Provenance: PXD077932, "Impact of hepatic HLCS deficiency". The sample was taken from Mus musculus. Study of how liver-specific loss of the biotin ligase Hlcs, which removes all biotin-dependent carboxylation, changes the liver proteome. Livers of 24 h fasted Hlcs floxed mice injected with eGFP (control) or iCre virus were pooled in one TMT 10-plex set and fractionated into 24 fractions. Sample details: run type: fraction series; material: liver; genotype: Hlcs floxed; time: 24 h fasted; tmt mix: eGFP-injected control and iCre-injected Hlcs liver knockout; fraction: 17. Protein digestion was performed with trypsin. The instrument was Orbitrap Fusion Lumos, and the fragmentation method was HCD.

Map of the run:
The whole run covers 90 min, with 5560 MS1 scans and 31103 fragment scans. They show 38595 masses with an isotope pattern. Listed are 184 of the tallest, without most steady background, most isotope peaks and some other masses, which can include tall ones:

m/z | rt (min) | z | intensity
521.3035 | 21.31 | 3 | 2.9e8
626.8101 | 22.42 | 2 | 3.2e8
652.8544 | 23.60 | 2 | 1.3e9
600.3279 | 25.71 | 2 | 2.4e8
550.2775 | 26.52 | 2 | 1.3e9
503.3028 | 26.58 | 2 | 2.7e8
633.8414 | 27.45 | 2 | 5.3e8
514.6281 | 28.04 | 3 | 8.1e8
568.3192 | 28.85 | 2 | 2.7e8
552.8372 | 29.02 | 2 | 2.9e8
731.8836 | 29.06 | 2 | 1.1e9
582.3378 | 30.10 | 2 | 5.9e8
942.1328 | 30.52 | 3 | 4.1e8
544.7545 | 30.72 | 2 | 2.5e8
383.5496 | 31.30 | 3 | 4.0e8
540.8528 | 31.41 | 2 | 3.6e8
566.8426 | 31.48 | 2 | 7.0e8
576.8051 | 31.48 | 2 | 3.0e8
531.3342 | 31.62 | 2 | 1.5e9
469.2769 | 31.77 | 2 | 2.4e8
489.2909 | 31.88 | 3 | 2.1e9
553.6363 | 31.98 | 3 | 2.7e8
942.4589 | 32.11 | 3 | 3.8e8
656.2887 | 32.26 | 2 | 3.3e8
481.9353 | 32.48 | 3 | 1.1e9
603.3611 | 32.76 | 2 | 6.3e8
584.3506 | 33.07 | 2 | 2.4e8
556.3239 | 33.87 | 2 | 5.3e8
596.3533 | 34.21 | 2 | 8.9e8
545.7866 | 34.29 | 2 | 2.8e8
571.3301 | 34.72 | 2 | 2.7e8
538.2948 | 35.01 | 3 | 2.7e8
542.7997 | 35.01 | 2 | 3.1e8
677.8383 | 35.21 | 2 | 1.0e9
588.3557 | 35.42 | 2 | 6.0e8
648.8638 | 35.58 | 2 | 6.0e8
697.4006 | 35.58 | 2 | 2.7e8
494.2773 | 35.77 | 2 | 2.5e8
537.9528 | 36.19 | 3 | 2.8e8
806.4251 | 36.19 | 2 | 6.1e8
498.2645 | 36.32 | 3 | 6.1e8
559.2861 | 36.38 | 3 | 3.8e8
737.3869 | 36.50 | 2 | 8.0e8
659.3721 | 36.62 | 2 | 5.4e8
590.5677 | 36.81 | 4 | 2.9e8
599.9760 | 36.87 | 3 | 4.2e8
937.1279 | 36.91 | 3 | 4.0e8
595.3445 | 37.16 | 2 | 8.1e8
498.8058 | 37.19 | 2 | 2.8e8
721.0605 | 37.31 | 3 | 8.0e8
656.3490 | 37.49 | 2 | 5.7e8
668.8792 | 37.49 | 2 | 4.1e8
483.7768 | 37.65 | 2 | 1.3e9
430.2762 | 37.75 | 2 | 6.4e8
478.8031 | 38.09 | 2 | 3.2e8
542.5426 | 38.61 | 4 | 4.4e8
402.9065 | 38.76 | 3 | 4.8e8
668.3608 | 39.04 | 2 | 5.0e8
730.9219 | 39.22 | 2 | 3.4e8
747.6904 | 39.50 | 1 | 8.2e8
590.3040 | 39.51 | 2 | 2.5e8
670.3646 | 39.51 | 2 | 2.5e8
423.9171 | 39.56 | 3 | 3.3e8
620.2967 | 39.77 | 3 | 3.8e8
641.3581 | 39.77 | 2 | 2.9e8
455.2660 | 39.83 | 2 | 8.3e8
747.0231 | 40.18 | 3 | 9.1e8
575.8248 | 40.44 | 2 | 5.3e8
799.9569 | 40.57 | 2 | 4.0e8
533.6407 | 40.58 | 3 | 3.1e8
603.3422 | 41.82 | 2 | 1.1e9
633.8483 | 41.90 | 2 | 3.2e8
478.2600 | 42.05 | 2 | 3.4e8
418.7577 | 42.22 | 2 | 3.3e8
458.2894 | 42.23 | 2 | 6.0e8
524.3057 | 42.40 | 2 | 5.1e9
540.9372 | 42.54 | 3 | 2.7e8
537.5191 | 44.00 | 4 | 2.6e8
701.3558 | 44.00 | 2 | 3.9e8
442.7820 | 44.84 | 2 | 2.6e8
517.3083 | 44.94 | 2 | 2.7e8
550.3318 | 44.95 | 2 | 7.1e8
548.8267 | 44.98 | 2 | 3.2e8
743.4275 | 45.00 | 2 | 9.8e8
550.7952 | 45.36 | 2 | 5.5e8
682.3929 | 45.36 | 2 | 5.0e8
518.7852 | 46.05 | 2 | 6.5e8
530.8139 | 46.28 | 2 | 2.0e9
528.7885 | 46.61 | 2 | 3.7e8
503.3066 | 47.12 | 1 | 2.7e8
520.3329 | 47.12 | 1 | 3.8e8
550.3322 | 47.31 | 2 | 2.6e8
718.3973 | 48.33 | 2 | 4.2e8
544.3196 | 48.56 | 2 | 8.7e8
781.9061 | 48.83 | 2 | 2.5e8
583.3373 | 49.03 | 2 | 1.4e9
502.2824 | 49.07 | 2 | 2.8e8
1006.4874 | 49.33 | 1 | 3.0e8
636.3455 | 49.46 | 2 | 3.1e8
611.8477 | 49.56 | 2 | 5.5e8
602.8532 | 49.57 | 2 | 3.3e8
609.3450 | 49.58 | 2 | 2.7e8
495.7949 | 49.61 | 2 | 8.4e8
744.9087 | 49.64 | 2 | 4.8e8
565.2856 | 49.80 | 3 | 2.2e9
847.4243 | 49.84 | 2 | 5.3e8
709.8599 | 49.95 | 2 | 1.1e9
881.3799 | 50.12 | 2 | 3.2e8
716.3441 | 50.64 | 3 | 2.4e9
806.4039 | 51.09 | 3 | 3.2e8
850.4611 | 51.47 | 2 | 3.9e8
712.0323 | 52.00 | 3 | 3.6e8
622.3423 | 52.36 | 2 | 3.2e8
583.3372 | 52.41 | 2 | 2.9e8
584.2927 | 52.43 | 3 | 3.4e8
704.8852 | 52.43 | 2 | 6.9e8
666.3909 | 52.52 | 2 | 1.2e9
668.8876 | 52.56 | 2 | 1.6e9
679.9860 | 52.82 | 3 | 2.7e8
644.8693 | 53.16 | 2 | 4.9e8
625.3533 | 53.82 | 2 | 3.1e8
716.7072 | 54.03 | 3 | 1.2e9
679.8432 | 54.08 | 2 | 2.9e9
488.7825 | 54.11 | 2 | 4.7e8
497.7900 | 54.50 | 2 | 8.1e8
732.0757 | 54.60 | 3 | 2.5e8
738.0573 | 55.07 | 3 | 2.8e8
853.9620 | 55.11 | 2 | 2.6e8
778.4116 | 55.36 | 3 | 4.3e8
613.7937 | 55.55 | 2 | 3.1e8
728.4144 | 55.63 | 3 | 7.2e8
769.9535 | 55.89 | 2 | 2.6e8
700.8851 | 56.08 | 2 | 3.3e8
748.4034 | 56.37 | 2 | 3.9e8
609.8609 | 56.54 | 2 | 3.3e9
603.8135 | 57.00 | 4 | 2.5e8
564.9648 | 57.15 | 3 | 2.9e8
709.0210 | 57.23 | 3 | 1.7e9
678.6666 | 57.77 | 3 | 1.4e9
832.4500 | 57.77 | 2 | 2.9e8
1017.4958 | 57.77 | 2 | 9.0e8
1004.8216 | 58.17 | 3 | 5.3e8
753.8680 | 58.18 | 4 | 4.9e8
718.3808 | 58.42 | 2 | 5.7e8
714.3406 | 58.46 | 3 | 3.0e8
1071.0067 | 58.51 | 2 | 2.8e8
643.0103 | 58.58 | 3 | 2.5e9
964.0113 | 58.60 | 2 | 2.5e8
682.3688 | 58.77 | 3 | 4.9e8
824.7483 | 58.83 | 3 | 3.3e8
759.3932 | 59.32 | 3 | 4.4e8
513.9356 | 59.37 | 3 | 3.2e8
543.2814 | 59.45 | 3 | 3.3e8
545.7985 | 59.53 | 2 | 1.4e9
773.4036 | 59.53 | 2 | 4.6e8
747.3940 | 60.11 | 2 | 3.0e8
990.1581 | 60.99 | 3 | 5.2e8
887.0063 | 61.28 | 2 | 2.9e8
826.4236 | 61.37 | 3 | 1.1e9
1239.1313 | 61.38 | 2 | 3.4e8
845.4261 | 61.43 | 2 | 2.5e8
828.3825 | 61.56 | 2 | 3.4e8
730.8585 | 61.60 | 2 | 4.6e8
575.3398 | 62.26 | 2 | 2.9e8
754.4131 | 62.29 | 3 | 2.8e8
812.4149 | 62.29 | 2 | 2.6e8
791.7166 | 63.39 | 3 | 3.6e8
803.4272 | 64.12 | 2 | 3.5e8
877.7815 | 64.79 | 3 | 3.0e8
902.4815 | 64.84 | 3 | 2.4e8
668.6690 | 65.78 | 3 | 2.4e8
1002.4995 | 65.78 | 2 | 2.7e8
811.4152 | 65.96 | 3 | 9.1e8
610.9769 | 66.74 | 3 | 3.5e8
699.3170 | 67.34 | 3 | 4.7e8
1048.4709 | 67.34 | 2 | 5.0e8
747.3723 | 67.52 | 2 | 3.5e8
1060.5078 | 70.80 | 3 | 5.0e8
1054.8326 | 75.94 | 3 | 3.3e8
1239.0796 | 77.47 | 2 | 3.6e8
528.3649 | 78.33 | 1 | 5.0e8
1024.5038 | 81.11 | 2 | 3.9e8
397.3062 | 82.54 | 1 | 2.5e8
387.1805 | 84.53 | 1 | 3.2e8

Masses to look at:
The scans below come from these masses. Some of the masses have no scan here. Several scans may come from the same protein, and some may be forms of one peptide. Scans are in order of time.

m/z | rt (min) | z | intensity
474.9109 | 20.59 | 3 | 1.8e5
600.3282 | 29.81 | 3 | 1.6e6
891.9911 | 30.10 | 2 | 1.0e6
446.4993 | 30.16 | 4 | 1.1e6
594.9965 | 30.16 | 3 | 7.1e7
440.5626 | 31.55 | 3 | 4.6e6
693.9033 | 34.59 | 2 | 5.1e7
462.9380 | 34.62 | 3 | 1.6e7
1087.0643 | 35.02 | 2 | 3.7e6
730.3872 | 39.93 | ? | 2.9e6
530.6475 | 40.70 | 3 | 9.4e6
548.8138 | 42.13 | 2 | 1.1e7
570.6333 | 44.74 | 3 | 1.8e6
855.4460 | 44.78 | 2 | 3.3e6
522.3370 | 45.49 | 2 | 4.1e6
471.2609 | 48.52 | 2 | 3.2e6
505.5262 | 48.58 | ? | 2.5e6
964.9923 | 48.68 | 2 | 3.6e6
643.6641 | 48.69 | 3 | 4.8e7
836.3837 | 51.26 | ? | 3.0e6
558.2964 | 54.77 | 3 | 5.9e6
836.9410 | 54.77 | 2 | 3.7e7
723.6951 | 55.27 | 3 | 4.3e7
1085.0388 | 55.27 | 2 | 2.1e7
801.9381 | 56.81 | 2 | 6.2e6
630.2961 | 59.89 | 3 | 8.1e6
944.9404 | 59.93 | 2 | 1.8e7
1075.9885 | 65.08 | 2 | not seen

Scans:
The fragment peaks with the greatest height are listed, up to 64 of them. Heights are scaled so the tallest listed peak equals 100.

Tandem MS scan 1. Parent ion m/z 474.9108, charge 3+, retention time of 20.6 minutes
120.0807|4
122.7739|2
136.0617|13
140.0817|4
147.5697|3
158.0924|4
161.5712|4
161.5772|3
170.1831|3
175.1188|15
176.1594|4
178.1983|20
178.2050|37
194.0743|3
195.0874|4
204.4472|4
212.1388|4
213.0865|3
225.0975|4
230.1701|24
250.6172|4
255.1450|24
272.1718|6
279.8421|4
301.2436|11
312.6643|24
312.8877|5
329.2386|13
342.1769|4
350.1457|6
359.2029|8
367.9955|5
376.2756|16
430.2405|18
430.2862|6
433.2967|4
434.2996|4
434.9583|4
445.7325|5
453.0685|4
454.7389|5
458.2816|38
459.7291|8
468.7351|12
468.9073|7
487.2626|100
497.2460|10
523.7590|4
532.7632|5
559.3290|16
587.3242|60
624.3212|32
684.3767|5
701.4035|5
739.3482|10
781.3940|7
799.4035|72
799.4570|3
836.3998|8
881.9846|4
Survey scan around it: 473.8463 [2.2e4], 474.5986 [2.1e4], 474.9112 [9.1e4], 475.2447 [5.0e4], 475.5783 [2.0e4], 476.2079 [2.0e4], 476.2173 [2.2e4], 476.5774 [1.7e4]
Best candidate: (tmt)-VEEPDHGASPR (0.99)
Protein: DUF4605 domain-containing protein (I3PQX0)
Interpreted peaks:
175.1188: y1
272.1718: y2
359.2029: y3
430.2405: y4
487.2626: y5
624.3212: y6
312.6643: y6^2
739.3482: y7
836.3998: y8
329.2386: b1
458.2816: b2
587.3242: b3
684.3767: b4
799.4035: b5
468.7351: b6^2
497.2460: b7^2
532.7632: b8^2
158.0924: y1-17
255.1450: y2-17
342.1769: y3-17
781.3940: b5-18
459.7291: b6-18^2
523.7590: b8-18^2
301.2436: a1
430.2862: a2
559.3290: a3
468.9073: parent-18^3
195.0874: internal HG
213.0865: internal PD
350.1457: internal PDH
230.1701: tag ion

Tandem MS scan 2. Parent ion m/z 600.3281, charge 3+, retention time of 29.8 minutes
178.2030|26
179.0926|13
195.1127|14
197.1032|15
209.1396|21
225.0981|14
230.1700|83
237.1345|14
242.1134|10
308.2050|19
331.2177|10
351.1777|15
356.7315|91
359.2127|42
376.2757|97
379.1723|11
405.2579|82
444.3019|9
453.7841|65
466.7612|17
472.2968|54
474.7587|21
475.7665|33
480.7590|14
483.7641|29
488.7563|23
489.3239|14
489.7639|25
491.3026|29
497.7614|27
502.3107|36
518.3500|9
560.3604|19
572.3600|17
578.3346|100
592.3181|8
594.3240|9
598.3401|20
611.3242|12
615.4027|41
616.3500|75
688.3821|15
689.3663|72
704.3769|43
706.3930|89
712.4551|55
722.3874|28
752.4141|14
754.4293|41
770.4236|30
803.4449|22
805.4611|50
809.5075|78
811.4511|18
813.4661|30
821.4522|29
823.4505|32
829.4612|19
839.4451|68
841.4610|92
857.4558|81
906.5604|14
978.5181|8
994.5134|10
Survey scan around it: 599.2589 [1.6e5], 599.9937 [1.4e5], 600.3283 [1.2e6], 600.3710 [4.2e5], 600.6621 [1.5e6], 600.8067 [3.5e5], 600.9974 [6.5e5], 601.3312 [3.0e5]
Best candidate: unassigned

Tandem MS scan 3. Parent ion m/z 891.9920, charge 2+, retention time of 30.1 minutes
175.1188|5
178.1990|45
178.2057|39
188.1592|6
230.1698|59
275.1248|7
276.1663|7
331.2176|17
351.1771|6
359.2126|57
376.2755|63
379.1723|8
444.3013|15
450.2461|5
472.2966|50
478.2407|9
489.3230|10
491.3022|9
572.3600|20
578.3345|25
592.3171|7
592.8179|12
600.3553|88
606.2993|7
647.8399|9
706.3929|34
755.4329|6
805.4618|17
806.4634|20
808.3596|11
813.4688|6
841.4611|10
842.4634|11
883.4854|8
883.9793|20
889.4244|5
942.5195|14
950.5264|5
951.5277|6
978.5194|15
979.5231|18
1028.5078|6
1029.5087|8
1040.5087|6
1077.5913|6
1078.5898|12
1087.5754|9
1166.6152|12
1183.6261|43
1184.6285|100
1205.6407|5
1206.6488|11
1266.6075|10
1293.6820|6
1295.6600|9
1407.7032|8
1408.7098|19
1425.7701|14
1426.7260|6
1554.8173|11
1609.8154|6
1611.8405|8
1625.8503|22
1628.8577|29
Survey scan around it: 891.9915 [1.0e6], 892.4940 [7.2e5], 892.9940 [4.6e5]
Best candidate: (tmt)-ELQPGSHVQSDK(tmt) (0.99)
Protein: Choline dehydrogenase, mitochondrial (Chdh, Q8BJ64)
Interpreted peaks:
376.2755: y1
491.3022: y2
578.3345: y3
706.3929: y4
805.4618: y5
942.5195: y6
1183.6261: y9
592.3171: y9^2
359.2126: b1
472.2966: b2
600.3553: b3
841.4611: b6
978.5194: b7
1077.5913: b8
1205.6407: b9
1407.7032: b11
1293.6820: y10-18
331.2176: a1
444.3013: a2
572.3600: a3
813.4688: a6
950.5264: a7
883.4854: parent-17^2
379.1723: internal PGSH
478.2407: internal PGSHV
606.2993: internal PGSHVQ
230.1698: tag ion
951.5277: a7 M+1
979.5231: b7 M+1

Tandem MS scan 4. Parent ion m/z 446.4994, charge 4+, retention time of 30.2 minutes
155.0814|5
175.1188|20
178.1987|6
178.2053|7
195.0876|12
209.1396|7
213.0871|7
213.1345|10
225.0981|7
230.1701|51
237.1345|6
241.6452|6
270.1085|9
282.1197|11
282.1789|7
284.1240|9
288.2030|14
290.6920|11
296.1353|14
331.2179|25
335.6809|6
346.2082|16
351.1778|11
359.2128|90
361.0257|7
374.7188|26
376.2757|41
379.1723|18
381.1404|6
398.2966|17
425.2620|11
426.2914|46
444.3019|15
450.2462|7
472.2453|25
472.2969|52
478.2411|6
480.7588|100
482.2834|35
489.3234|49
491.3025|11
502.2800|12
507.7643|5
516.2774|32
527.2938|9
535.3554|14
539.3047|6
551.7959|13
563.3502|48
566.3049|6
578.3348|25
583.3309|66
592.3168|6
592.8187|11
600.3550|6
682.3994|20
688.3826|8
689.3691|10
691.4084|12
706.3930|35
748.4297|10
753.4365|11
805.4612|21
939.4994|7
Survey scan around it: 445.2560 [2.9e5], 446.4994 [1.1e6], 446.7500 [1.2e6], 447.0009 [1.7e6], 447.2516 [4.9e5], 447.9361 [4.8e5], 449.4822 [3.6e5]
Same neutral mass as scan 3, at another charge and at about the same time. The peaks in common include scan 3's b2, b3, y1, y2, y3, y4, y5 and y9^2.
Best candidate: (tmt)-ELQPGSHVQSDK(tmt) (0.99)
Protein: Choline dehydrogenase, mitochondrial (Chdh, Q8BJ64)
Interpreted peaks:
376.2757: y1
491.3025: y2
578.3348: y3
706.3930: y4
805.4612: y5
592.3168: y9^2
359.2128: b1
472.2969: b2
600.3550: b3
688.3826: y4-18
689.3691: y4-17
583.3309: b3-17
480.7588: b7-18^2
331.2179: a1
444.3019: a2
155.0814: internal PG
209.1396: internal HV-28
225.0981: internal SH
237.1345: internal HV
282.1197: internal GSH
379.1723: internal PGSH
478.2411: internal PGSHV
230.1701: tag ion

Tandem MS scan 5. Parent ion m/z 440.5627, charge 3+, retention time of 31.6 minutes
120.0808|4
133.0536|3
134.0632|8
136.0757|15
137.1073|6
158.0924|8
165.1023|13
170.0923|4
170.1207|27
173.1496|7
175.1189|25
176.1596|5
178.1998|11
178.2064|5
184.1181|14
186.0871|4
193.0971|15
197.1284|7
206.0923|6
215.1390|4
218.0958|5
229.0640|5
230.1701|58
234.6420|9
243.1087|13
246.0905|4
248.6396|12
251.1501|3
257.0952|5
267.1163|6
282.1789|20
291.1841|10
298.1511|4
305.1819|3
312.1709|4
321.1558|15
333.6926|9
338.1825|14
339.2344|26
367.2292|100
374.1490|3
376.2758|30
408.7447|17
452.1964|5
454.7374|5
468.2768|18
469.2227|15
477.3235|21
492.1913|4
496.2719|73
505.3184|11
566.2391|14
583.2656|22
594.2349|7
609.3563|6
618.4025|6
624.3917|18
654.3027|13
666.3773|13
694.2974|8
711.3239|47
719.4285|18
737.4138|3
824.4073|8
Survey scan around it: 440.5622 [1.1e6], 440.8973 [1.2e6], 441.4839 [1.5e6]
Best candidate: (tmt)-HELGANMYR (0.99)
Protein: Choline dehydrogenase, mitochondrial (Chdh, Q8BJ64)
Interpreted peaks:
175.1189: y1
338.1825: y2
469.2227: y3
583.2656: y4
654.3027: y5
711.3239: y6
824.4073: y7
367.2292: b1
184.1181: b1^2
496.2719: b2
248.6396: b2^2
609.3563: b3
305.1819: b3^2
666.3773: b4
333.6926: b4^2
737.4138: b5
158.0924: y1-17
321.1558: y2-17
452.1964: y3-17
566.2391: y4-17
694.2974: y6-17
339.2344: a1
468.2768: a2
186.0871: internal AN
218.0958: internal NM-28
243.1087: internal GAN
246.0905: internal NM
374.1490: internal GANM
136.0757: Y immonium
230.1701: tag ion

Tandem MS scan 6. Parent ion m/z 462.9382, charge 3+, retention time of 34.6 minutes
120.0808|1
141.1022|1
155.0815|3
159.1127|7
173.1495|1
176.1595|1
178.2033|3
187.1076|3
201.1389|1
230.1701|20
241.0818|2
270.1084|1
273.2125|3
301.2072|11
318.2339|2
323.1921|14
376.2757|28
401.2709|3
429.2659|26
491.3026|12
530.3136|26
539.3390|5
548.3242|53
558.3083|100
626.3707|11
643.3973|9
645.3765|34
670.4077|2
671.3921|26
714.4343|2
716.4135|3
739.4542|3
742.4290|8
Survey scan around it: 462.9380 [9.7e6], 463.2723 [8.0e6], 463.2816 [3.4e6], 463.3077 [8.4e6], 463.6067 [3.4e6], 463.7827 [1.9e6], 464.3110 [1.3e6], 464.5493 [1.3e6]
Best candidate: (tmt)-AQEIAPGDK(tmt) (0.99)
Protein: Peptidyl-prolyl cis-trans isomerase D (Ppid, Q9CR16)
Interpreted peaks:
376.2757: y1
491.3026: y2
548.3242: y3
645.3765: y4
323.1921: y4^2
716.4135: y5
301.2072: b1
429.2659: b2
558.3083: b3
671.3921: b4
742.4290: b5
273.2125: a1
401.2709: a2
530.3136: a3
643.3973: a4
714.4343: a5
155.0815: internal PG
270.1084: internal PGD
230.1701: tag ion

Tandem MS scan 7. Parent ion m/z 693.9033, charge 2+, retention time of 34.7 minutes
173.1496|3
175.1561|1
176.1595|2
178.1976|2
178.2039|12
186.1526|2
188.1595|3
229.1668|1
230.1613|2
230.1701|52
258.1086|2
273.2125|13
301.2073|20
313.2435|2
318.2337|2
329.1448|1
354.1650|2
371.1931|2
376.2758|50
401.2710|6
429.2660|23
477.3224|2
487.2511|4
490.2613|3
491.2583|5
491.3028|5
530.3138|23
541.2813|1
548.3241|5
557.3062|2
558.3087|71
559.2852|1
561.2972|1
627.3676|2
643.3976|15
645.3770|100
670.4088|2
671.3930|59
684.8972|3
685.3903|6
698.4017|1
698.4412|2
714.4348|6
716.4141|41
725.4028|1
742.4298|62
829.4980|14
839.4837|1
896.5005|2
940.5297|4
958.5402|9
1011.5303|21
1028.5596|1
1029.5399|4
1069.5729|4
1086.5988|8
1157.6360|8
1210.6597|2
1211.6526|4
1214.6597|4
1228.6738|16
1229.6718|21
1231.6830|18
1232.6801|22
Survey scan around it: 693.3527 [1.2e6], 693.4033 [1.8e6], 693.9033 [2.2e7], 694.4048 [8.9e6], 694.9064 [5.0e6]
The same neutral mass as scan 6, in a different charge state and at about the same time. Recurring here: that scan's b3, b4, b5, y1, y2, y3, y4 and y5.
Best candidate: (tmt)-AQEIAPGDK(tmt) (0.99)
Protein: Peptidyl-prolyl cis-trans isomerase D (Ppid, Q9CR16)
Interpreted peaks:
376.2758: y1
491.3028: y2
548.3241: y3
645.3770: y4
716.4141: y5
829.4980: y6
958.5402: y7
1086.5988: y8
301.2073: b1
429.2660: b2
558.3087: b3
671.3930: b4
742.4298: b5
839.4837: b6
896.5005: b7
1011.5303: b8
627.3676: y4-18
698.4017: y5-18
940.5297: y7-18
1069.5729: y8-17
541.2813: b3-17
725.4028: b5-17
273.2125: a1
401.2710: a2
530.3138: a3
643.3976: a4
714.4348: a5
684.8972: parent-18^2
685.3903: parent-17^2
258.1086: internal QE
371.1931: internal QEI
230.1701: tag ion

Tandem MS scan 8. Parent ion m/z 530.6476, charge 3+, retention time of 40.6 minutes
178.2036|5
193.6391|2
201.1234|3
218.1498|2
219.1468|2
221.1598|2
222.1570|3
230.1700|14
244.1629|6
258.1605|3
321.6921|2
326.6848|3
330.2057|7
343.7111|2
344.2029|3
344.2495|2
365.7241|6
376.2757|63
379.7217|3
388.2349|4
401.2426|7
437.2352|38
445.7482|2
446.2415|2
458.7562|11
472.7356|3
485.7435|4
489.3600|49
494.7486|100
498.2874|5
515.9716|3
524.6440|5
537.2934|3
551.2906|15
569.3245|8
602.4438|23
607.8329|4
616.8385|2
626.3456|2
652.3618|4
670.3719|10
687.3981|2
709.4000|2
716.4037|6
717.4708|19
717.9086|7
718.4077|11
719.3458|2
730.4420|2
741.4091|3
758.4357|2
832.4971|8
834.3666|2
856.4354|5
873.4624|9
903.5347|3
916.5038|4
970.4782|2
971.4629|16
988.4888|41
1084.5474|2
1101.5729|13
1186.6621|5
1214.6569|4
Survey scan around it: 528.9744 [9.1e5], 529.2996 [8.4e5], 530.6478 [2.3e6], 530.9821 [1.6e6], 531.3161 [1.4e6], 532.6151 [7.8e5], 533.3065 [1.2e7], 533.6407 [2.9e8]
Best candidate: (tmt)-REATADDLIK(tmt) (0.99)
Protein: DNA damage-binding protein 1 (Ddb1, Q3U1J4)
Interpreted peaks:
376.2757: y1
489.3600: y2
602.4438: y3
717.4708: y4
832.4971: y5
903.5347: y6
193.6391: b1^2
258.1605: b2^2
687.3981: b4
344.2029: b4^2
758.4357: b5
379.7217: b5^2
873.4624: b6
437.2352: b6^2
988.4888: b7
494.7486: b7^2
1101.5729: b8
551.2906: b8^2
1214.6569: b9
607.8329: b9^2
1186.6621: y9-18
498.2874: b2-17
569.3245: b3-17
670.3719: b4-17
741.4091: b5-17
856.4354: b6-17
970.4782: b7-18
971.4629: b7-17
485.7435: b7-18^2
1084.5474: b8-17
730.4420: a5
524.6440: parent-18^3
230.1700: tag ion

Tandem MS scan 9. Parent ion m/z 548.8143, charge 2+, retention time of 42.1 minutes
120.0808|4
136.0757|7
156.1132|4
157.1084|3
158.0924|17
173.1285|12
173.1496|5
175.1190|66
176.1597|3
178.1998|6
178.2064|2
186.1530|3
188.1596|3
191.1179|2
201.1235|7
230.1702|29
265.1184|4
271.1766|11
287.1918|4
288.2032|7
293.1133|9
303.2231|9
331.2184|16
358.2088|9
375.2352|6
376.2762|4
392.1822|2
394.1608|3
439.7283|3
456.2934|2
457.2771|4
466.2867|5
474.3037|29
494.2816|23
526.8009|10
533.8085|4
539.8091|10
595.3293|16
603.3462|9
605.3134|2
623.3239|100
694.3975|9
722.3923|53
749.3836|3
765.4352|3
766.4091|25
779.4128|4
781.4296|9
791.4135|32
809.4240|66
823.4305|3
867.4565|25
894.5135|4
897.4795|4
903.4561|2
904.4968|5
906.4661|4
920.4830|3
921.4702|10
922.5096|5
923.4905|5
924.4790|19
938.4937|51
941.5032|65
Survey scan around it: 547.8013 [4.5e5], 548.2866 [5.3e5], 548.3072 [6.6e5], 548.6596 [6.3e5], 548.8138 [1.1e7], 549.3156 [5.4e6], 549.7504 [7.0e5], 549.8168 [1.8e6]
Best candidate: (tmt)-TYEVSLR (0.99)
Protein: DNA damage-binding protein 1 (Ddb1, Q3U1J4)
Interpreted peaks:
175.1190: y1
288.2032: y2
375.2352: y3
474.3037: y4
603.3462: y5
766.4091: y6
331.2184: b1
494.2816: b2
623.3239: b3
722.3923: b4
809.4240: b5
922.5096: b6
157.1084: y1-18
158.0924: y1-17
271.1766: y2-17
358.2088: y3-17
456.2934: y4-18
457.2771: y4-17
749.3836: y6-17
605.3134: b3-18
791.4135: b5-18
904.4968: b6-18
303.2231: a1
466.2867: a2
595.3293: a3
694.3975: a4
781.4296: a5
894.5135: a6
539.8091: parent-18^2
173.1285: internal SL-28
201.1235: internal SL
265.1184: internal YE-28
293.1133: internal YE
392.1822: internal YEV
136.0757: Y immonium
230.1702: tag ion

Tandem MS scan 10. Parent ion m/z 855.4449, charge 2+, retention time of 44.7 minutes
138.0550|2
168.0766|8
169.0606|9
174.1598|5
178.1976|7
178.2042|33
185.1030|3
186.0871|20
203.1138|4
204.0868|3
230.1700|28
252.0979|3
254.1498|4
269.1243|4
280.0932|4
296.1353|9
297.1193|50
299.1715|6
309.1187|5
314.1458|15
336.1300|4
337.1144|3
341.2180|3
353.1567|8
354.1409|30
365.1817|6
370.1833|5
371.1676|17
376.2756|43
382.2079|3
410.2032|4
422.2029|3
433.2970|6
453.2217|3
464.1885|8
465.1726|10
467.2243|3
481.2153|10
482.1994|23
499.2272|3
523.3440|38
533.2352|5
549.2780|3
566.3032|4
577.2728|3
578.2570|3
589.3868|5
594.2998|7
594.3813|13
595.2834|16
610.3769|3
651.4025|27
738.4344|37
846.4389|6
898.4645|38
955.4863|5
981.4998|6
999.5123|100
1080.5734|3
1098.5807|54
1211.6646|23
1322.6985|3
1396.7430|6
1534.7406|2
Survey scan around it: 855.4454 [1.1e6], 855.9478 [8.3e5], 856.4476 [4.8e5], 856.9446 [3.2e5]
Best candidate: QGQGQLVTC(cam)SGAFK(tmt) (0.99)
Protein: DNA damage-binding protein 1 (Ddb1, Q3U1J4)
Interpreted peaks:
376.2756: y1
523.3440: y2
594.3813: y3
651.4025: y4
738.4344: y5
898.4645: y6
999.5123: y7
1098.5807: y8
1211.6646: y9
1396.7430: y11
186.0871: b2
314.1458: b3
371.1676: b4
499.2272: b5
981.4998: y7-18
1080.5734: y8-18
1322.6985: y10-17
168.0766: b2-18
169.0606: b2-17
296.1353: b3-18
297.1193: b3-17
353.1567: b4-18
354.1409: b4-17
481.2153: b5-18
482.1994: b5-17
594.2998: b6-18
595.2834: b6-17
846.4389: parent-18^2
299.1715: internal GQL
341.2180: internal QLV
230.1700: tag ion

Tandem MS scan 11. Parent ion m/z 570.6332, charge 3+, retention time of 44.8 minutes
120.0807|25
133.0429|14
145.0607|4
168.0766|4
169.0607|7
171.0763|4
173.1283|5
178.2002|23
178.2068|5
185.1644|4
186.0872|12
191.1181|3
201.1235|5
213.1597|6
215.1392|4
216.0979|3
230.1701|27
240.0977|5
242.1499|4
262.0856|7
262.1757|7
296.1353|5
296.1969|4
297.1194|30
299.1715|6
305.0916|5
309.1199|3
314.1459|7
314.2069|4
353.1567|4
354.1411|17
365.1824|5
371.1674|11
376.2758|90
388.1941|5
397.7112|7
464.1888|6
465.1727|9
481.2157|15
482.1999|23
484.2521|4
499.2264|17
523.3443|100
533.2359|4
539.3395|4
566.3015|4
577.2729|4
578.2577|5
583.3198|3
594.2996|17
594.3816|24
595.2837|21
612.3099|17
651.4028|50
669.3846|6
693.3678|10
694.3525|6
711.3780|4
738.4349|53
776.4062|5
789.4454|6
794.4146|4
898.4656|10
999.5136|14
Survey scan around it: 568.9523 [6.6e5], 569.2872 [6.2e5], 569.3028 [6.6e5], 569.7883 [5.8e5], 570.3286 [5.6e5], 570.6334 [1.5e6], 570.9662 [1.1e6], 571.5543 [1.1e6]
Same neutral mass as scan 10, in a different charge state and at about the same time. Recurring here: that scan's b5, y1, y2, y3, y4, y5, y6 and y7.
Best candidate: QGQGQLVTC(cam)SGAFK(tmt) (0.99)
Protein: DNA damage-binding protein 1 (Ddb1, Q3U1J4)
Interpreted peaks:
376.2758: y1
523.3443: y2
262.1757: y2^2
594.3816: y3
651.4028: y4
738.4349: y5
898.4656: y6
999.5136: y7
186.0872: b2
314.1459: b3
371.1674: b4
499.2264: b5
612.3099: b6
711.3780: b7
168.0766: b2-18
169.0607: b2-17
296.1353: b3-18
297.1194: b3-17
353.1567: b4-18
354.1411: b4-17
481.2157: b5-18
482.1999: b5-17
594.2996: b6-18
595.2837: b6-17
693.3678: b7-18
694.3525: b7-17
794.4146: b8-18
145.0607: internal SG
173.1283: internal VT-28
185.1644: internal LV-28
201.1235: internal VT
213.1597: internal LV
216.0979: internal SGA
242.1499: internal QL
262.0856: internal TC(cam)
296.1969: internal LVT-18
299.1715: internal GQL
305.0916: internal C(cam)SG
314.2069: internal LVT
120.0807: F immonium
133.0429: C(cam) immonium
230.1701: tag ion

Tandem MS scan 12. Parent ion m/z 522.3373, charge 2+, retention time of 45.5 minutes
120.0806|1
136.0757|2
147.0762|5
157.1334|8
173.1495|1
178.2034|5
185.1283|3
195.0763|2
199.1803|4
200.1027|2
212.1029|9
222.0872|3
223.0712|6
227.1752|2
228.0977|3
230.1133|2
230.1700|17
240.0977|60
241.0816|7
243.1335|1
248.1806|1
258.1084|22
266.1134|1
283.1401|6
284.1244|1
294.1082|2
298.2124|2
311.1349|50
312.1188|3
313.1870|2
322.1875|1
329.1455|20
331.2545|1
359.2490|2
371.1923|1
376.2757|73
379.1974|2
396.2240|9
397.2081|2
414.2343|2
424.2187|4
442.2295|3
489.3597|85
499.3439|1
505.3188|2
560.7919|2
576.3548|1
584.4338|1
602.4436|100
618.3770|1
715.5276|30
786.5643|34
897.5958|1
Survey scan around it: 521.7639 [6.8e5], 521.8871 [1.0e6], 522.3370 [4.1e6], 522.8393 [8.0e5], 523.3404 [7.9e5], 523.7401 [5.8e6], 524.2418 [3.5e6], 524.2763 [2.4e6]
Best candidate: EQAILLK(tmt) (0.50) or EQALLIK(tmt) (0.50)
Protein: Complement component C9 (C9, P06683) (or a close relative)
Interpreted peaks, taking the likeliest candidate:
376.2757: y1
489.3597: y2
602.4436: y3
715.5276: y4
786.5643: y5
258.1084: b2
329.1455: b3
442.2295: b4
359.2490: y1-17
584.4338: y3-18
897.5958: y6-17
240.0977: b2-18
241.0816: b2-17
311.1349: b3-18
312.1188: b3-17
424.2187: b4-18
230.1133: a2
414.2343: a4
157.1334: internal AI-28
185.1283: internal AI
199.1803: internal IL-28
200.1027: internal QA
227.1752: internal IL
298.2124: internal AIL
313.1870: internal QAI
230.1700: tag ion

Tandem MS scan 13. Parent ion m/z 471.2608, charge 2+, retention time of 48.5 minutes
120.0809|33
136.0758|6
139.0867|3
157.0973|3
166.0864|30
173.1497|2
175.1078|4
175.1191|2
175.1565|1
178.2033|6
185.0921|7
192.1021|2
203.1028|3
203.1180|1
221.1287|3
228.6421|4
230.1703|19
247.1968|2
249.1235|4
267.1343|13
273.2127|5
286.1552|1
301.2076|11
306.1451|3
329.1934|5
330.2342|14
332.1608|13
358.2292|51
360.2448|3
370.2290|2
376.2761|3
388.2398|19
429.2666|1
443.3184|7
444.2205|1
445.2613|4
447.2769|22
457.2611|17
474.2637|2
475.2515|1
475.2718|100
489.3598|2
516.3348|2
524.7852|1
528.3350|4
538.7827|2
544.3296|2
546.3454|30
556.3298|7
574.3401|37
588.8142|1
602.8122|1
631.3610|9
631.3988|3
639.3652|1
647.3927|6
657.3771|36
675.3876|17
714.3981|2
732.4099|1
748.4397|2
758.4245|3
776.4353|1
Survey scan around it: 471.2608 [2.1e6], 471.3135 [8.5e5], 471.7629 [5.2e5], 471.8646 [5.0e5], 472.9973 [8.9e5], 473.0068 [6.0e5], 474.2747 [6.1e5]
Best candidate: (tmt)-ASSVTTF (0.99)
Protein: Cysteine-rich protein 2 (Crip2, Q9DCT8)
Interpreted peaks:
166.0864: y1
267.1343: y2
301.2076: b1
388.2398: b2
475.2718: b3
574.3401: b4
675.3876: b5
776.4353: b6
249.1235: y2-18
370.2290: b2-18
457.2611: b3-18
556.3298: b4-18
657.3771: b5-18
758.4245: b6-18
273.2127: a1
360.2448: a2
447.2769: a3
546.3454: a4
647.3927: a5
748.4397: a6
175.1078: internal TT-28
185.0921: internal TT-18
203.1028: internal TT
120.0809: F immonium
230.1703: tag ion

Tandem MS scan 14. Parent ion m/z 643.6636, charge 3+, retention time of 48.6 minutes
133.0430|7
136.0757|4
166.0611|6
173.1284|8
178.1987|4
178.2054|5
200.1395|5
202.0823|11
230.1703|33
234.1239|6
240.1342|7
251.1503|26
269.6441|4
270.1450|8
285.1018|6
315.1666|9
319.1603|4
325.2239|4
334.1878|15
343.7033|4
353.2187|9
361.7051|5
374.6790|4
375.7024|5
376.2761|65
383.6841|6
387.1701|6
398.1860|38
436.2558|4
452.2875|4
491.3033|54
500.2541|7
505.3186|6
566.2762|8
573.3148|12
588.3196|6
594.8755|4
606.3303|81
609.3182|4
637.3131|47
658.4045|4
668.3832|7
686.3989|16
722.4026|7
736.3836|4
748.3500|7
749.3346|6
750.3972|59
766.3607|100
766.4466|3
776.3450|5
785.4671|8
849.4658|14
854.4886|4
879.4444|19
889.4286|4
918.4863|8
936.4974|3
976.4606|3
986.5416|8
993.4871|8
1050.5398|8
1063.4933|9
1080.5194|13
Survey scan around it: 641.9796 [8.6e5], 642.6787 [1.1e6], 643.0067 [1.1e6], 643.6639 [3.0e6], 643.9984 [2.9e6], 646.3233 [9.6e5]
Best candidate: IHM(ox)PAALVSNLC(cam)DDK(tmt) (0.99)
Protein: Choline dehydrogenase, mitochondrial (Chdh, Q8BJ64)
Interpreted peaks:
376.2761: y1
491.3033: y2
606.3303: y3
766.3607: y4
383.6841: y4^2
879.4444: y5
993.4871: y6
1080.5194: y7
251.1503: b2
398.1860: b3
566.2762: b5
637.3131: b6
319.1603: b6^2
750.3972: b7
375.7024: b7^2
849.4658: b8
936.4974: b9
1050.5398: b10
588.3196: y3-18
748.3500: y4-18
749.3346: y4-17
374.6790: y4-18^2
976.4606: y6-17
1063.4933: y7-17
334.1878: b3-64
686.3989: b7-64
785.4671: b8-64
918.4863: b9-18
986.5416: b10-64
573.3148: b11-18^2
609.3182: a6
722.4026: a7
202.0823: internal SN
240.1342: internal PAA
285.1018: internal HM(ox)
315.1666: internal SNL
353.2187: internal PAAL
387.1701: internal M(ox)PAA
452.2875: internal PAALV
133.0430: C(cam) immonium
230.1703: tag ion

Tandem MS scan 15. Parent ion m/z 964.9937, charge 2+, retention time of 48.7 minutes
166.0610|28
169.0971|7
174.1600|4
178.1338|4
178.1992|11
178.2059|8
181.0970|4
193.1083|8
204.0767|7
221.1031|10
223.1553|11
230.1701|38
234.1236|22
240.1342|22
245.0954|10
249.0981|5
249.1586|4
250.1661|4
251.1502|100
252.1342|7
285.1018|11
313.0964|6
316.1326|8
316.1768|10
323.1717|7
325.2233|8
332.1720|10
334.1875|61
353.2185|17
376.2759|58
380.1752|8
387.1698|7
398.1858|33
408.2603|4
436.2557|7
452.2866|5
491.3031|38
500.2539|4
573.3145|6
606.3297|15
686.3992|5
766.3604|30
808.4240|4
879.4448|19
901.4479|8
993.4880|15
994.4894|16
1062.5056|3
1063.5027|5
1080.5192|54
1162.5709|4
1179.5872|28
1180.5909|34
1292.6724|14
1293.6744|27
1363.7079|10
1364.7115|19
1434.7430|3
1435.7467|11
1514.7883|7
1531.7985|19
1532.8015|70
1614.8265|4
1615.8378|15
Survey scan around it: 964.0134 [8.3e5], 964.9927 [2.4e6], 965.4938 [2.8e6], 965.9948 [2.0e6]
The same neutral mass as scan 14, in a different charge state and at about the same time. Shared peaks include scan 14's b3, y1, y2, y3, y4, y5, y6 and y7.
Best candidate: IHM(ox)PAALVSNLC(cam)DDK(tmt) (0.99)
Protein: Choline dehydrogenase, mitochondrial (Chdh, Q8BJ64)
Interpreted peaks:
376.2759: y1
491.3031: y2
606.3297: y3
766.3604: y4
879.4448: y5
993.4880: y6
1080.5192: y7
1179.5872: y8
1292.6724: y9
1363.7079: y10
1434.7430: y11
1531.7985: y12
251.1502: b2
398.1858: b3
1062.5056: y7-18
1063.5027: y7-17
1162.5709: y8-17
1614.8265: y13-64
334.1875: b3-64
380.1752: b3-18
686.3992: b7-64
573.3145: b11-18^2
223.1553: a2
169.0971: internal PA
240.1342: internal PAA
245.0954: internal M(ox)P
285.1018: internal HM(ox)
316.1326: internal M(ox)PA
353.2185: internal PAAL
387.1698: internal M(ox)PAA
452.2866: internal PAALV
230.1701: tag ion
994.4894: y6 M+1
1180.5909: y8 M+1

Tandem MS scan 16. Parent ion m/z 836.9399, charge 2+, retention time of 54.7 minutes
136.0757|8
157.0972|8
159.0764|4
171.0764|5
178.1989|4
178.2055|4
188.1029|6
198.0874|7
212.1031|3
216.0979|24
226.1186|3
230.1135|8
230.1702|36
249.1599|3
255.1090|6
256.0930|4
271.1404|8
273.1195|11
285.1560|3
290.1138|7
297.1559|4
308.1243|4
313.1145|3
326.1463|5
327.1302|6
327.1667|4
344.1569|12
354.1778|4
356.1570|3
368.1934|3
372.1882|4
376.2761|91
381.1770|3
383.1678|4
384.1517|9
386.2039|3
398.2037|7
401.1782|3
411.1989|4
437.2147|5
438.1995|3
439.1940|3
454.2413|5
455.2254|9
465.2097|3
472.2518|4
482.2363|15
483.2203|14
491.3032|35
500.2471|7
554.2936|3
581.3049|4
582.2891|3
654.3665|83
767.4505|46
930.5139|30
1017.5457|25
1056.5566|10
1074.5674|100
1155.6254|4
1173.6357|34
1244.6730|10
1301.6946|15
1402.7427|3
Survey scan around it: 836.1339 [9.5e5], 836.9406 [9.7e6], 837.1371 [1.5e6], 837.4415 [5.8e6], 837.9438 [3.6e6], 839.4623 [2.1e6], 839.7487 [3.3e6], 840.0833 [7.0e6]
Best candidate: GVNTGAVGSYIYDK(tmt) (0.99)
Protein: Cysteine-rich protein 2 (Crip2, Q9DCT8)
Interpreted peaks:
376.2761: y1
491.3032: y2
654.3665: y3
767.4505: y4
930.5139: y5
1017.5457: y6
1074.5674: y7
1173.6357: y8
1244.6730: y9
1301.6946: y10
1402.7427: y11
157.0972: b2
271.1404: b3
372.1882: b4
500.2471: b6
1056.5566: y7-18
1155.6254: y8-18
354.1778: b4-18
411.1989: b5-18
482.2363: b6-18
483.2203: b6-17
581.3049: b7-18
582.2891: b7-17
472.2518: a6
159.0764: internal TG
188.1029: internal NT-28
198.0874: internal NT-18
212.1031: internal TGA-18
216.0979: internal NT
230.1135: internal TGA
255.1090: internal NTG-18
273.1195: internal NTG
285.1560: internal GAVG
290.1138: internal GSY-18
308.1243: internal GSY
344.1569: internal NTGA
136.0757: Y immonium
230.1702: tag ion

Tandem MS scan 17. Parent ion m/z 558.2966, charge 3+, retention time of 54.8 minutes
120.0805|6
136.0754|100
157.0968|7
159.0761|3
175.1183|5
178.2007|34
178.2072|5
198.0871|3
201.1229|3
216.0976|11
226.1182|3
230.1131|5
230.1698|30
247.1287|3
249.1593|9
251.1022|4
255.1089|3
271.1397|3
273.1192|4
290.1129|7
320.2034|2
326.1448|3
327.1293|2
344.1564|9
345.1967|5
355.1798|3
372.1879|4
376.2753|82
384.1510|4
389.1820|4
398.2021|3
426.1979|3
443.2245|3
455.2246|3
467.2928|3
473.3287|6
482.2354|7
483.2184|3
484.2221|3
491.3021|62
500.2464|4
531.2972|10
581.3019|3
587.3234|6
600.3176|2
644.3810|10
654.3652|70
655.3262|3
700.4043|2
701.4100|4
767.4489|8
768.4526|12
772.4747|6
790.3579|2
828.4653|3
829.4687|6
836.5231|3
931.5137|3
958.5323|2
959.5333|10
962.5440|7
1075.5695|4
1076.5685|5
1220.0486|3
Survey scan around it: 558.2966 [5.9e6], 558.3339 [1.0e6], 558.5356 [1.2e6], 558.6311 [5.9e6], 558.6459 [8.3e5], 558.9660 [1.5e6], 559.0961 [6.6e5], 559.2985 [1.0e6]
Same neutral mass as scan 16, at another charge and at about the same time. The peaks in common include that scan's b2, b3, b4, b6, y1, y2, y3 and y4.
Best candidate: GVNTGAVGSYIYDK(tmt) (0.99)
Protein: Cysteine-rich protein 2 (Crip2, Q9DCT8)
Interpreted peaks:
376.2753: y1
491.3021: y2
654.3652: y3
767.4489: y4
587.3234: y8^2
157.0968: b2
271.1397: b3
372.1879: b4
500.2464: b6
482.2354: b6-18
483.2184: b6-17
581.3019: b7-18
159.0761: internal TG
198.0871: internal NT-18
216.0976: internal NT
230.1131: internal TGA
251.1022: internal SY
255.1089: internal NTG-18
273.1192: internal NTG
344.1564: internal NTGA
136.0754: Y immonium
230.1698: tag ion

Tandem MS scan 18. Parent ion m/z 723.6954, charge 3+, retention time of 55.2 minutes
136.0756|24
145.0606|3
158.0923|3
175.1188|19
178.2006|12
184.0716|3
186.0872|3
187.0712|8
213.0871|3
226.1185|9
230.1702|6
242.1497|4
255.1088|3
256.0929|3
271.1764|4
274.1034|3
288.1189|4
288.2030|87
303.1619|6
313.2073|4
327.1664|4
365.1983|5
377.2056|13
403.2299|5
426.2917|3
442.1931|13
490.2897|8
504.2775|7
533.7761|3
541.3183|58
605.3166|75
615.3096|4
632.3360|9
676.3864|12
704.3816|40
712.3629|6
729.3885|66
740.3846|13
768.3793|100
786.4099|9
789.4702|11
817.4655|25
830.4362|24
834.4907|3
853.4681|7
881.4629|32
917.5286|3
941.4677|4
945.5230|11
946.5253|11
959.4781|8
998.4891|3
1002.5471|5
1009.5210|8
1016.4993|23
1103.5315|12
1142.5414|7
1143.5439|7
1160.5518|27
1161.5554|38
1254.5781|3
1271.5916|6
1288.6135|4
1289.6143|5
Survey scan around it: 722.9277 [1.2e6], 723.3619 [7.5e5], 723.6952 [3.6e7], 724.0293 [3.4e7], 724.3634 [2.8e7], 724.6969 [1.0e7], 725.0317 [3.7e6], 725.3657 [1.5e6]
Best candidate: (tmt)-M(ox)LDYLQGSGETPQTDIR (0.99)
Protein: Neutral alpha-glucosidase AB (Ganab, Q8BHN3)
Interpreted peaks:
175.1188: y1
288.2030: y2
403.2299: y3
504.2775: y4
632.3360: y5
729.3885: y6
365.1983: y6^2
830.4362: y7
959.4781: y8
1016.4993: y9
1103.5315: y10
1160.5518: y11
1288.6135: y12
377.2056: b1
490.2897: b2
605.3166: b3
768.3793: b4
881.4629: b5
1009.5210: b6
158.0923: y1-17
271.1764: y2-17
615.3096: y5-17
712.3629: y6-17
941.4677: y8-18
998.4891: y9-18
1142.5414: y11-18
1271.5916: y12-17
426.2917: b2-64
541.3183: b3-64
704.3816: b4-64
817.4655: b5-64
945.5230: b6-64
1002.5471: b7-64
740.3846: a4
853.4681: a5
145.0606: internal GS
186.0872: internal QG
187.0712: internal GE
226.1185: internal PQ
242.1497: internal LQ
256.0929: internal SGE-18
274.1034: internal SGE
288.1189: internal GET
327.1664: internal TPQ
442.1931: internal PQTD
136.0756: Y immonium
230.1702: tag ion
946.5253: b6-64 M+1
1143.5439: y11-18 M+1
1161.5554: y11 M+1
1289.6143: y12 M+1

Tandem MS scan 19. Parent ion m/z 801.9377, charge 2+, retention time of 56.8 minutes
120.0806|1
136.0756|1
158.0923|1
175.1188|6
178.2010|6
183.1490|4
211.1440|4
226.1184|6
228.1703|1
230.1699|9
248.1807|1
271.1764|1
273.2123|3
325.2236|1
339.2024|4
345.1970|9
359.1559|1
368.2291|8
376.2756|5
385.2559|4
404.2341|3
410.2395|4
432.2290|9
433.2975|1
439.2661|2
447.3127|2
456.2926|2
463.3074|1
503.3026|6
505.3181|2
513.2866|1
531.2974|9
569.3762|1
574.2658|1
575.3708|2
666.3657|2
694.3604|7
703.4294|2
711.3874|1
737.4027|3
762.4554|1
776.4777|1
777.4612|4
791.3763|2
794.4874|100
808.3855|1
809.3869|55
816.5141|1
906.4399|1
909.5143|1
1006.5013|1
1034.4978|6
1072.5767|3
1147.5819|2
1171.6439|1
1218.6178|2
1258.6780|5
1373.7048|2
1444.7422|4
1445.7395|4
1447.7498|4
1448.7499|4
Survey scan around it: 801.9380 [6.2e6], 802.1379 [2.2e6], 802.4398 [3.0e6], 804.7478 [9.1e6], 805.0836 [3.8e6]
Best candidate: (tmt)-DSVYDPQLAPLR (0.99)
Protein: Carbonic anhydrase 5A, mitochondrial (Ca5a, P23589)
Interpreted peaks:
175.1188: y1
385.2559: y3
456.2926: y4
569.3762: y5
794.4874: y7
909.5143: y8
1072.5767: y9
1171.6439: y10
1258.6780: y11
345.1970: b1
432.2290: b2
531.2974: b3
694.3604: b4
809.3869: b5
906.4399: b6
1034.4978: b7
1147.5819: b8
1218.6178: b9
158.0923: y1-17
271.1764: y2-17
368.2291: y3-17
439.2661: y4-17
777.4612: y7-17
513.2866: b3-18
791.3763: b5-18
404.2341: a2
503.3026: a3
666.3657: a4
1006.5013: a7
183.1490: internal PL-28
211.1440: internal PL
226.1184: internal PQ
339.2024: internal PQL
410.2395: internal PQLA
136.0756: Y immonium
230.1699: tag ion

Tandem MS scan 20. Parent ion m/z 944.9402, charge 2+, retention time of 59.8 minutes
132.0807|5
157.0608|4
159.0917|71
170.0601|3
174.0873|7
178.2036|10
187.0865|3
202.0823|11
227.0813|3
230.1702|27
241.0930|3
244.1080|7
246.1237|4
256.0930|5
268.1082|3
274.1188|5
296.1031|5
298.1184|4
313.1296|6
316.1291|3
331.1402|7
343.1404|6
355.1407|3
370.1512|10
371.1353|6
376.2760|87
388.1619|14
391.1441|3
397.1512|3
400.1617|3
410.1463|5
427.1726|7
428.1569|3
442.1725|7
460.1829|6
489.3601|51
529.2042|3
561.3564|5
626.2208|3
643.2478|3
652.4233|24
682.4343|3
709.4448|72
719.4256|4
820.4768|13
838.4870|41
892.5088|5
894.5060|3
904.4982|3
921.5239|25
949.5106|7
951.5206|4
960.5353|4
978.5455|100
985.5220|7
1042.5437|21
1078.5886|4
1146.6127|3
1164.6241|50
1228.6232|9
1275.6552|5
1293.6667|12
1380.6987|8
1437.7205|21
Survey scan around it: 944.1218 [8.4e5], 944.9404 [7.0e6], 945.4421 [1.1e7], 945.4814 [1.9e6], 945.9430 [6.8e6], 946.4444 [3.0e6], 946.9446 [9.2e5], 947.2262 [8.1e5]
Best candidate: NSWGSEWGM(ox)EGYIK(tmt) (0.99)
Protein: Procathepsin L (Ctsl, P06797)
Interpreted peaks:
376.2760: y1
489.3601: y2
652.4233: y3
709.4448: y4
838.4870: y5
985.5220: y6
1042.5437: y7
1228.6232: y8
202.0823: b2
388.1619: b3
820.4768: y5-18
921.5239: y6-64
978.5455: y7-64
1164.6241: y8-64
1293.6667: y9-64
1380.6987: y10-64
1437.7205: y11-64
370.1512: b3-18
371.1353: b3-17
427.1726: b4-18
428.1569: b4-17
643.2478: b6-18
174.0873: a2
244.1080: internal WG
246.1237: internal SW-28
274.1188: internal SW
298.1184: internal EW-18
313.1296: internal SWG-18
316.1291: internal EW
331.1402: internal SWG
391.1441: internal WGM(ox)
460.1829: internal WGSE
159.0917: W immonium
230.1702: tag ion

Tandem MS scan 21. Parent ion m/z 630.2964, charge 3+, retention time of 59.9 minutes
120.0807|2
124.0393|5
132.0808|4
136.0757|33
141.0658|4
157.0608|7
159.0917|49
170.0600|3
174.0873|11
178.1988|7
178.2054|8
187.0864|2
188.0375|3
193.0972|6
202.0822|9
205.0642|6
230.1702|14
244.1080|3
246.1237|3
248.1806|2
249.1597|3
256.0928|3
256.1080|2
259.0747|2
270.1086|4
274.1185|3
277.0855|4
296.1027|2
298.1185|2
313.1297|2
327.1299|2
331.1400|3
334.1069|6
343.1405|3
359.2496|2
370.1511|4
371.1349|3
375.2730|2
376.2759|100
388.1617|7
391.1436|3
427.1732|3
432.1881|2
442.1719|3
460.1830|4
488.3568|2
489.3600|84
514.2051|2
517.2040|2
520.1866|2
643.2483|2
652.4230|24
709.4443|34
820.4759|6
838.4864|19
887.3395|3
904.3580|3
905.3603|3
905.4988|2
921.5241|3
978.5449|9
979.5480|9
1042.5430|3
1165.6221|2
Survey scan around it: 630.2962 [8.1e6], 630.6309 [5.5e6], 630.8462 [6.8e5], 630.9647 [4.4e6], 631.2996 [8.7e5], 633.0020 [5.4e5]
Same neutral mass as scan 20, in a different charge state and at about the same time. Shared peaks include that scan's b2, b3, y1, y2, y3, y4, y5 and y7.
Best candidate: NSWGSEWGM(ox)EGYIK(tmt) (0.99)
Protein: Procathepsin L (Ctsl, P06797)
Interpreted peaks:
376.2759: y1
489.3600: y2
652.4230: y3
709.4443: y4
838.4864: y5
1042.5430: y7
202.0822: b2
388.1617: b3
904.3580: b8
359.2496: y1-17
820.4759: y5-18
921.5241: y6-64
978.5449: y7-64
370.1511: b3-18
371.1349: b3-17
427.1732: b4-18
514.2051: b5-18
643.2483: b6-18
887.3395: b8-17
174.0873: a2
205.0642: internal GM(ox)
244.1080: internal WG
246.1237: internal SW-28
256.1080: internal SW-18
259.0747: internal M(ox)E-18
274.1185: internal SW
277.0855: internal M(ox)E
313.1297: internal SWG-18
331.1400: internal SWG
334.1069: internal GM(ox)E
391.1436: internal WGM(ox)
460.1830: internal WGSE
520.1866: internal EWGM(ox)
136.0757: Y immonium
159.0917: W immonium
230.1702: tag ion
905.3603: b8 M+1
979.5480: y7-64 M+1

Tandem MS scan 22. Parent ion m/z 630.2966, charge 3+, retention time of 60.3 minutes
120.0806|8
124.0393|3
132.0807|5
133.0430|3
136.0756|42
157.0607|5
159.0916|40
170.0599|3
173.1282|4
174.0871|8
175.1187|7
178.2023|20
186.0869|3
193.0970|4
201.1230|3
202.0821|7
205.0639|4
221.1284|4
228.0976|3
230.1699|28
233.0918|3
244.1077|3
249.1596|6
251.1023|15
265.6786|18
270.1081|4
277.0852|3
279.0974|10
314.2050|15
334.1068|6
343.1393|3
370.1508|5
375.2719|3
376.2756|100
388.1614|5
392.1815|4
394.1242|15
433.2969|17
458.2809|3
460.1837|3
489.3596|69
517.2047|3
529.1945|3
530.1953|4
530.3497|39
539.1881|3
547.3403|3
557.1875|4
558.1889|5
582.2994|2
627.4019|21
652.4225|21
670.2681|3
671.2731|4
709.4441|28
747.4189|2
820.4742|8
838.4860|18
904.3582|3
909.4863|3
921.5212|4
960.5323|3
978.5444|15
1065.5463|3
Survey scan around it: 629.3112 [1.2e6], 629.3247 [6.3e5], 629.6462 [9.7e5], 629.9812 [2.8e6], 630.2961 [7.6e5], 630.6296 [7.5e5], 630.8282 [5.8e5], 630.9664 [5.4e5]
Same precursor as scan 21 and at about the same time. Recurring here: that scan's b2, b3, b8, y1, y2, y3, y4 and y5.
Best candidate: NSWGSEWGM(ox)EGYIK(tmt) (0.98)
Protein: Procathepsin L (Ctsl, P06797)
Interpreted peaks:
376.2756: y1
489.3596: y2
652.4225: y3
709.4441: y4
838.4860: y5
202.0821: b2
388.1614: b3
904.3582: b8
820.4742: y5-18
921.5212: y6-64
978.5444: y7-64
370.1508: b3-18
174.0871: a2
205.0639: internal GM(ox)
244.1077: internal WG
277.0852: internal M(ox)E
334.1068: internal GM(ox)E
460.1837: internal WGSE
136.0756: Y immonium
159.0916: W immonium
230.1699: tag ion

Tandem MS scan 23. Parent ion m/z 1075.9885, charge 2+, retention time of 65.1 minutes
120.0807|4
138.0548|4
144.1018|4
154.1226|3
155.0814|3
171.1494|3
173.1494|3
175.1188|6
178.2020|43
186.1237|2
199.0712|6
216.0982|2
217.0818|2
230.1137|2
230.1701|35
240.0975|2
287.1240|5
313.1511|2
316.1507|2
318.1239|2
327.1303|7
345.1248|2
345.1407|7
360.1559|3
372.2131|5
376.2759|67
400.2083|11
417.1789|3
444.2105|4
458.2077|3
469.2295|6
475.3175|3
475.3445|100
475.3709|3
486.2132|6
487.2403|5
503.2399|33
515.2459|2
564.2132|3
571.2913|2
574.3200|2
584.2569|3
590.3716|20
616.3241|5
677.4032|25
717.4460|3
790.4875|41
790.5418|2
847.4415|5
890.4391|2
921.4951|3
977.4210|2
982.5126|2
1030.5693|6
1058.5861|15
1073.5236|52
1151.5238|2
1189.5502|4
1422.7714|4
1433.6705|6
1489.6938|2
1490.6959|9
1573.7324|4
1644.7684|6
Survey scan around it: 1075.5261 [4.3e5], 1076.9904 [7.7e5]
Best candidate: DTQVAM(ox)GPFDPSC(cam)LLPAC(cam)R (0.99)
Protein: Carbonic anhydrase 5A, mitochondrial (Ca5a, P23589)
Interpreted peaks:
175.1188: y1
503.2399: y4
616.3241: y5
1073.5236: y9
1489.6938: y13
217.0818: b2
345.1407: b3
444.2105: b4
515.2459: b5
318.1239: y2-17
486.2132: y4-17
199.0712: b2-18
327.1303: b3-18
345.1248: internal PSC(cam)
360.1559: internal PFD
417.1789: internal GPFD
458.2077: internal PSC(cam)L
571.2913: internal PSC(cam)LL
120.0807: F immonium

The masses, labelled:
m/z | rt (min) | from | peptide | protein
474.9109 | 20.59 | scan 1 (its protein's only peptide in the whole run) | (tmt)-VEEPDHGASPR | DUF4605 domain-containing protein (I3PQX0) (rests on one peptide)
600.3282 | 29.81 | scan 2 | unknown | -
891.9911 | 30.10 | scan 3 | (tmt)-ELQPGSHVQSDK(tmt) | Chdh
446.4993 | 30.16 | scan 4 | (tmt)-ELQPGSHVQSDK(tmt) | Chdh
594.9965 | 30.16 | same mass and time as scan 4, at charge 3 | (tmt)-ELQPGSHVQSDK(tmt) | Chdh
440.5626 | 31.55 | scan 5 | (tmt)-HELGANMYR | Chdh
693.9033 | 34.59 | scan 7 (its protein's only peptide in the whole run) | (tmt)-AQEIAPGDK(tmt) | Ppid (rests on one peptide)
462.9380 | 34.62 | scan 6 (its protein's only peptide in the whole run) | (tmt)-AQEIAPGDK(tmt) | Ppid (rests on one peptide)
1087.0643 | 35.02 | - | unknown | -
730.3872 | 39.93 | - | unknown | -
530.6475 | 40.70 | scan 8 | (tmt)-REATADDLIK(tmt) | Ddb1
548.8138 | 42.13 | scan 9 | (tmt)-TYEVSLR | Ddb1
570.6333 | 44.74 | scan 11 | QGQGQLVTC(cam)SGAFK(tmt) | Ddb1
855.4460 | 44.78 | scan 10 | QGQGQLVTC(cam)SGAFK(tmt) | Ddb1
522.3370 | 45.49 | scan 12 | EQAILLK(tmt) (I or L uncertain) | C9 (or a close relative)
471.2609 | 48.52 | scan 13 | (tmt)-ASSVTTF | Crip2
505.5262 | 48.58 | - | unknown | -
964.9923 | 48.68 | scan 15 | IHM(ox)PAALVSNLC(cam)DDK(tmt) | Chdh
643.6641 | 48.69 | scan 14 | IHM(ox)PAALVSNLC(cam)DDK(tmt) | Chdh
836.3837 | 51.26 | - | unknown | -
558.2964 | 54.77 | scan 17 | GVNTGAVGSYIYDK(tmt) | Crip2
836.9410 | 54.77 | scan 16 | GVNTGAVGSYIYDK(tmt) | Crip2
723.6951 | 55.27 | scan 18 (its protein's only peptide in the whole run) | (tmt)-M(ox)LDYLQGSGETPQTDIR | Ganab (rests on one peptide)
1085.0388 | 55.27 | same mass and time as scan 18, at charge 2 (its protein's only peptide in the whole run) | (tmt)-M(ox)LDYLQGSGETPQTDIR | Ganab (rests on one peptide)
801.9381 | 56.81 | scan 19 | (tmt)-DSVYDPQLAPLR | Ca5a
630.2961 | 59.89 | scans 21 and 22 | NSWGSEWGM(ox)EGYIK(tmt) | Ctsl
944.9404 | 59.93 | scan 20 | NSWGSEWGM(ox)EGYIK(tmt) | Ctsl
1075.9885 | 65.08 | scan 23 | DTQVAM(ox)GPFDPSC(cam)LLPAC(cam)R | Ca5a

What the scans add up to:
- Scans 3, 4, 5, 14 and 15: 3 peptides of Choline dehydrogenase, mitochondrial (Chdh, Q8BJ64). These scans cover residues 90-104, 175-183 and 487-498 of its 596 residues.
- Scans 8, 9, 10 and 11: 3 peptides of DNA damage-binding protein 1 (Ddb1, Q3U1J4). These scans cover residues 192-198, 370-383 and 1122-1131 of its 1140 residues.
- Scans 13, 16 and 17: 2 peptides of Cysteine-rich protein 2 (Crip2, Q9DCT8). These scans cover residues 113-119 and 187-200 of its 208 residues.
- Scans 19 and 23: 2 peptides of Carbonic anhydrase 5A, mitochondrial (Ca5a, P23589). These scans cover residues 67-78 and 201-219 of its 299 residues.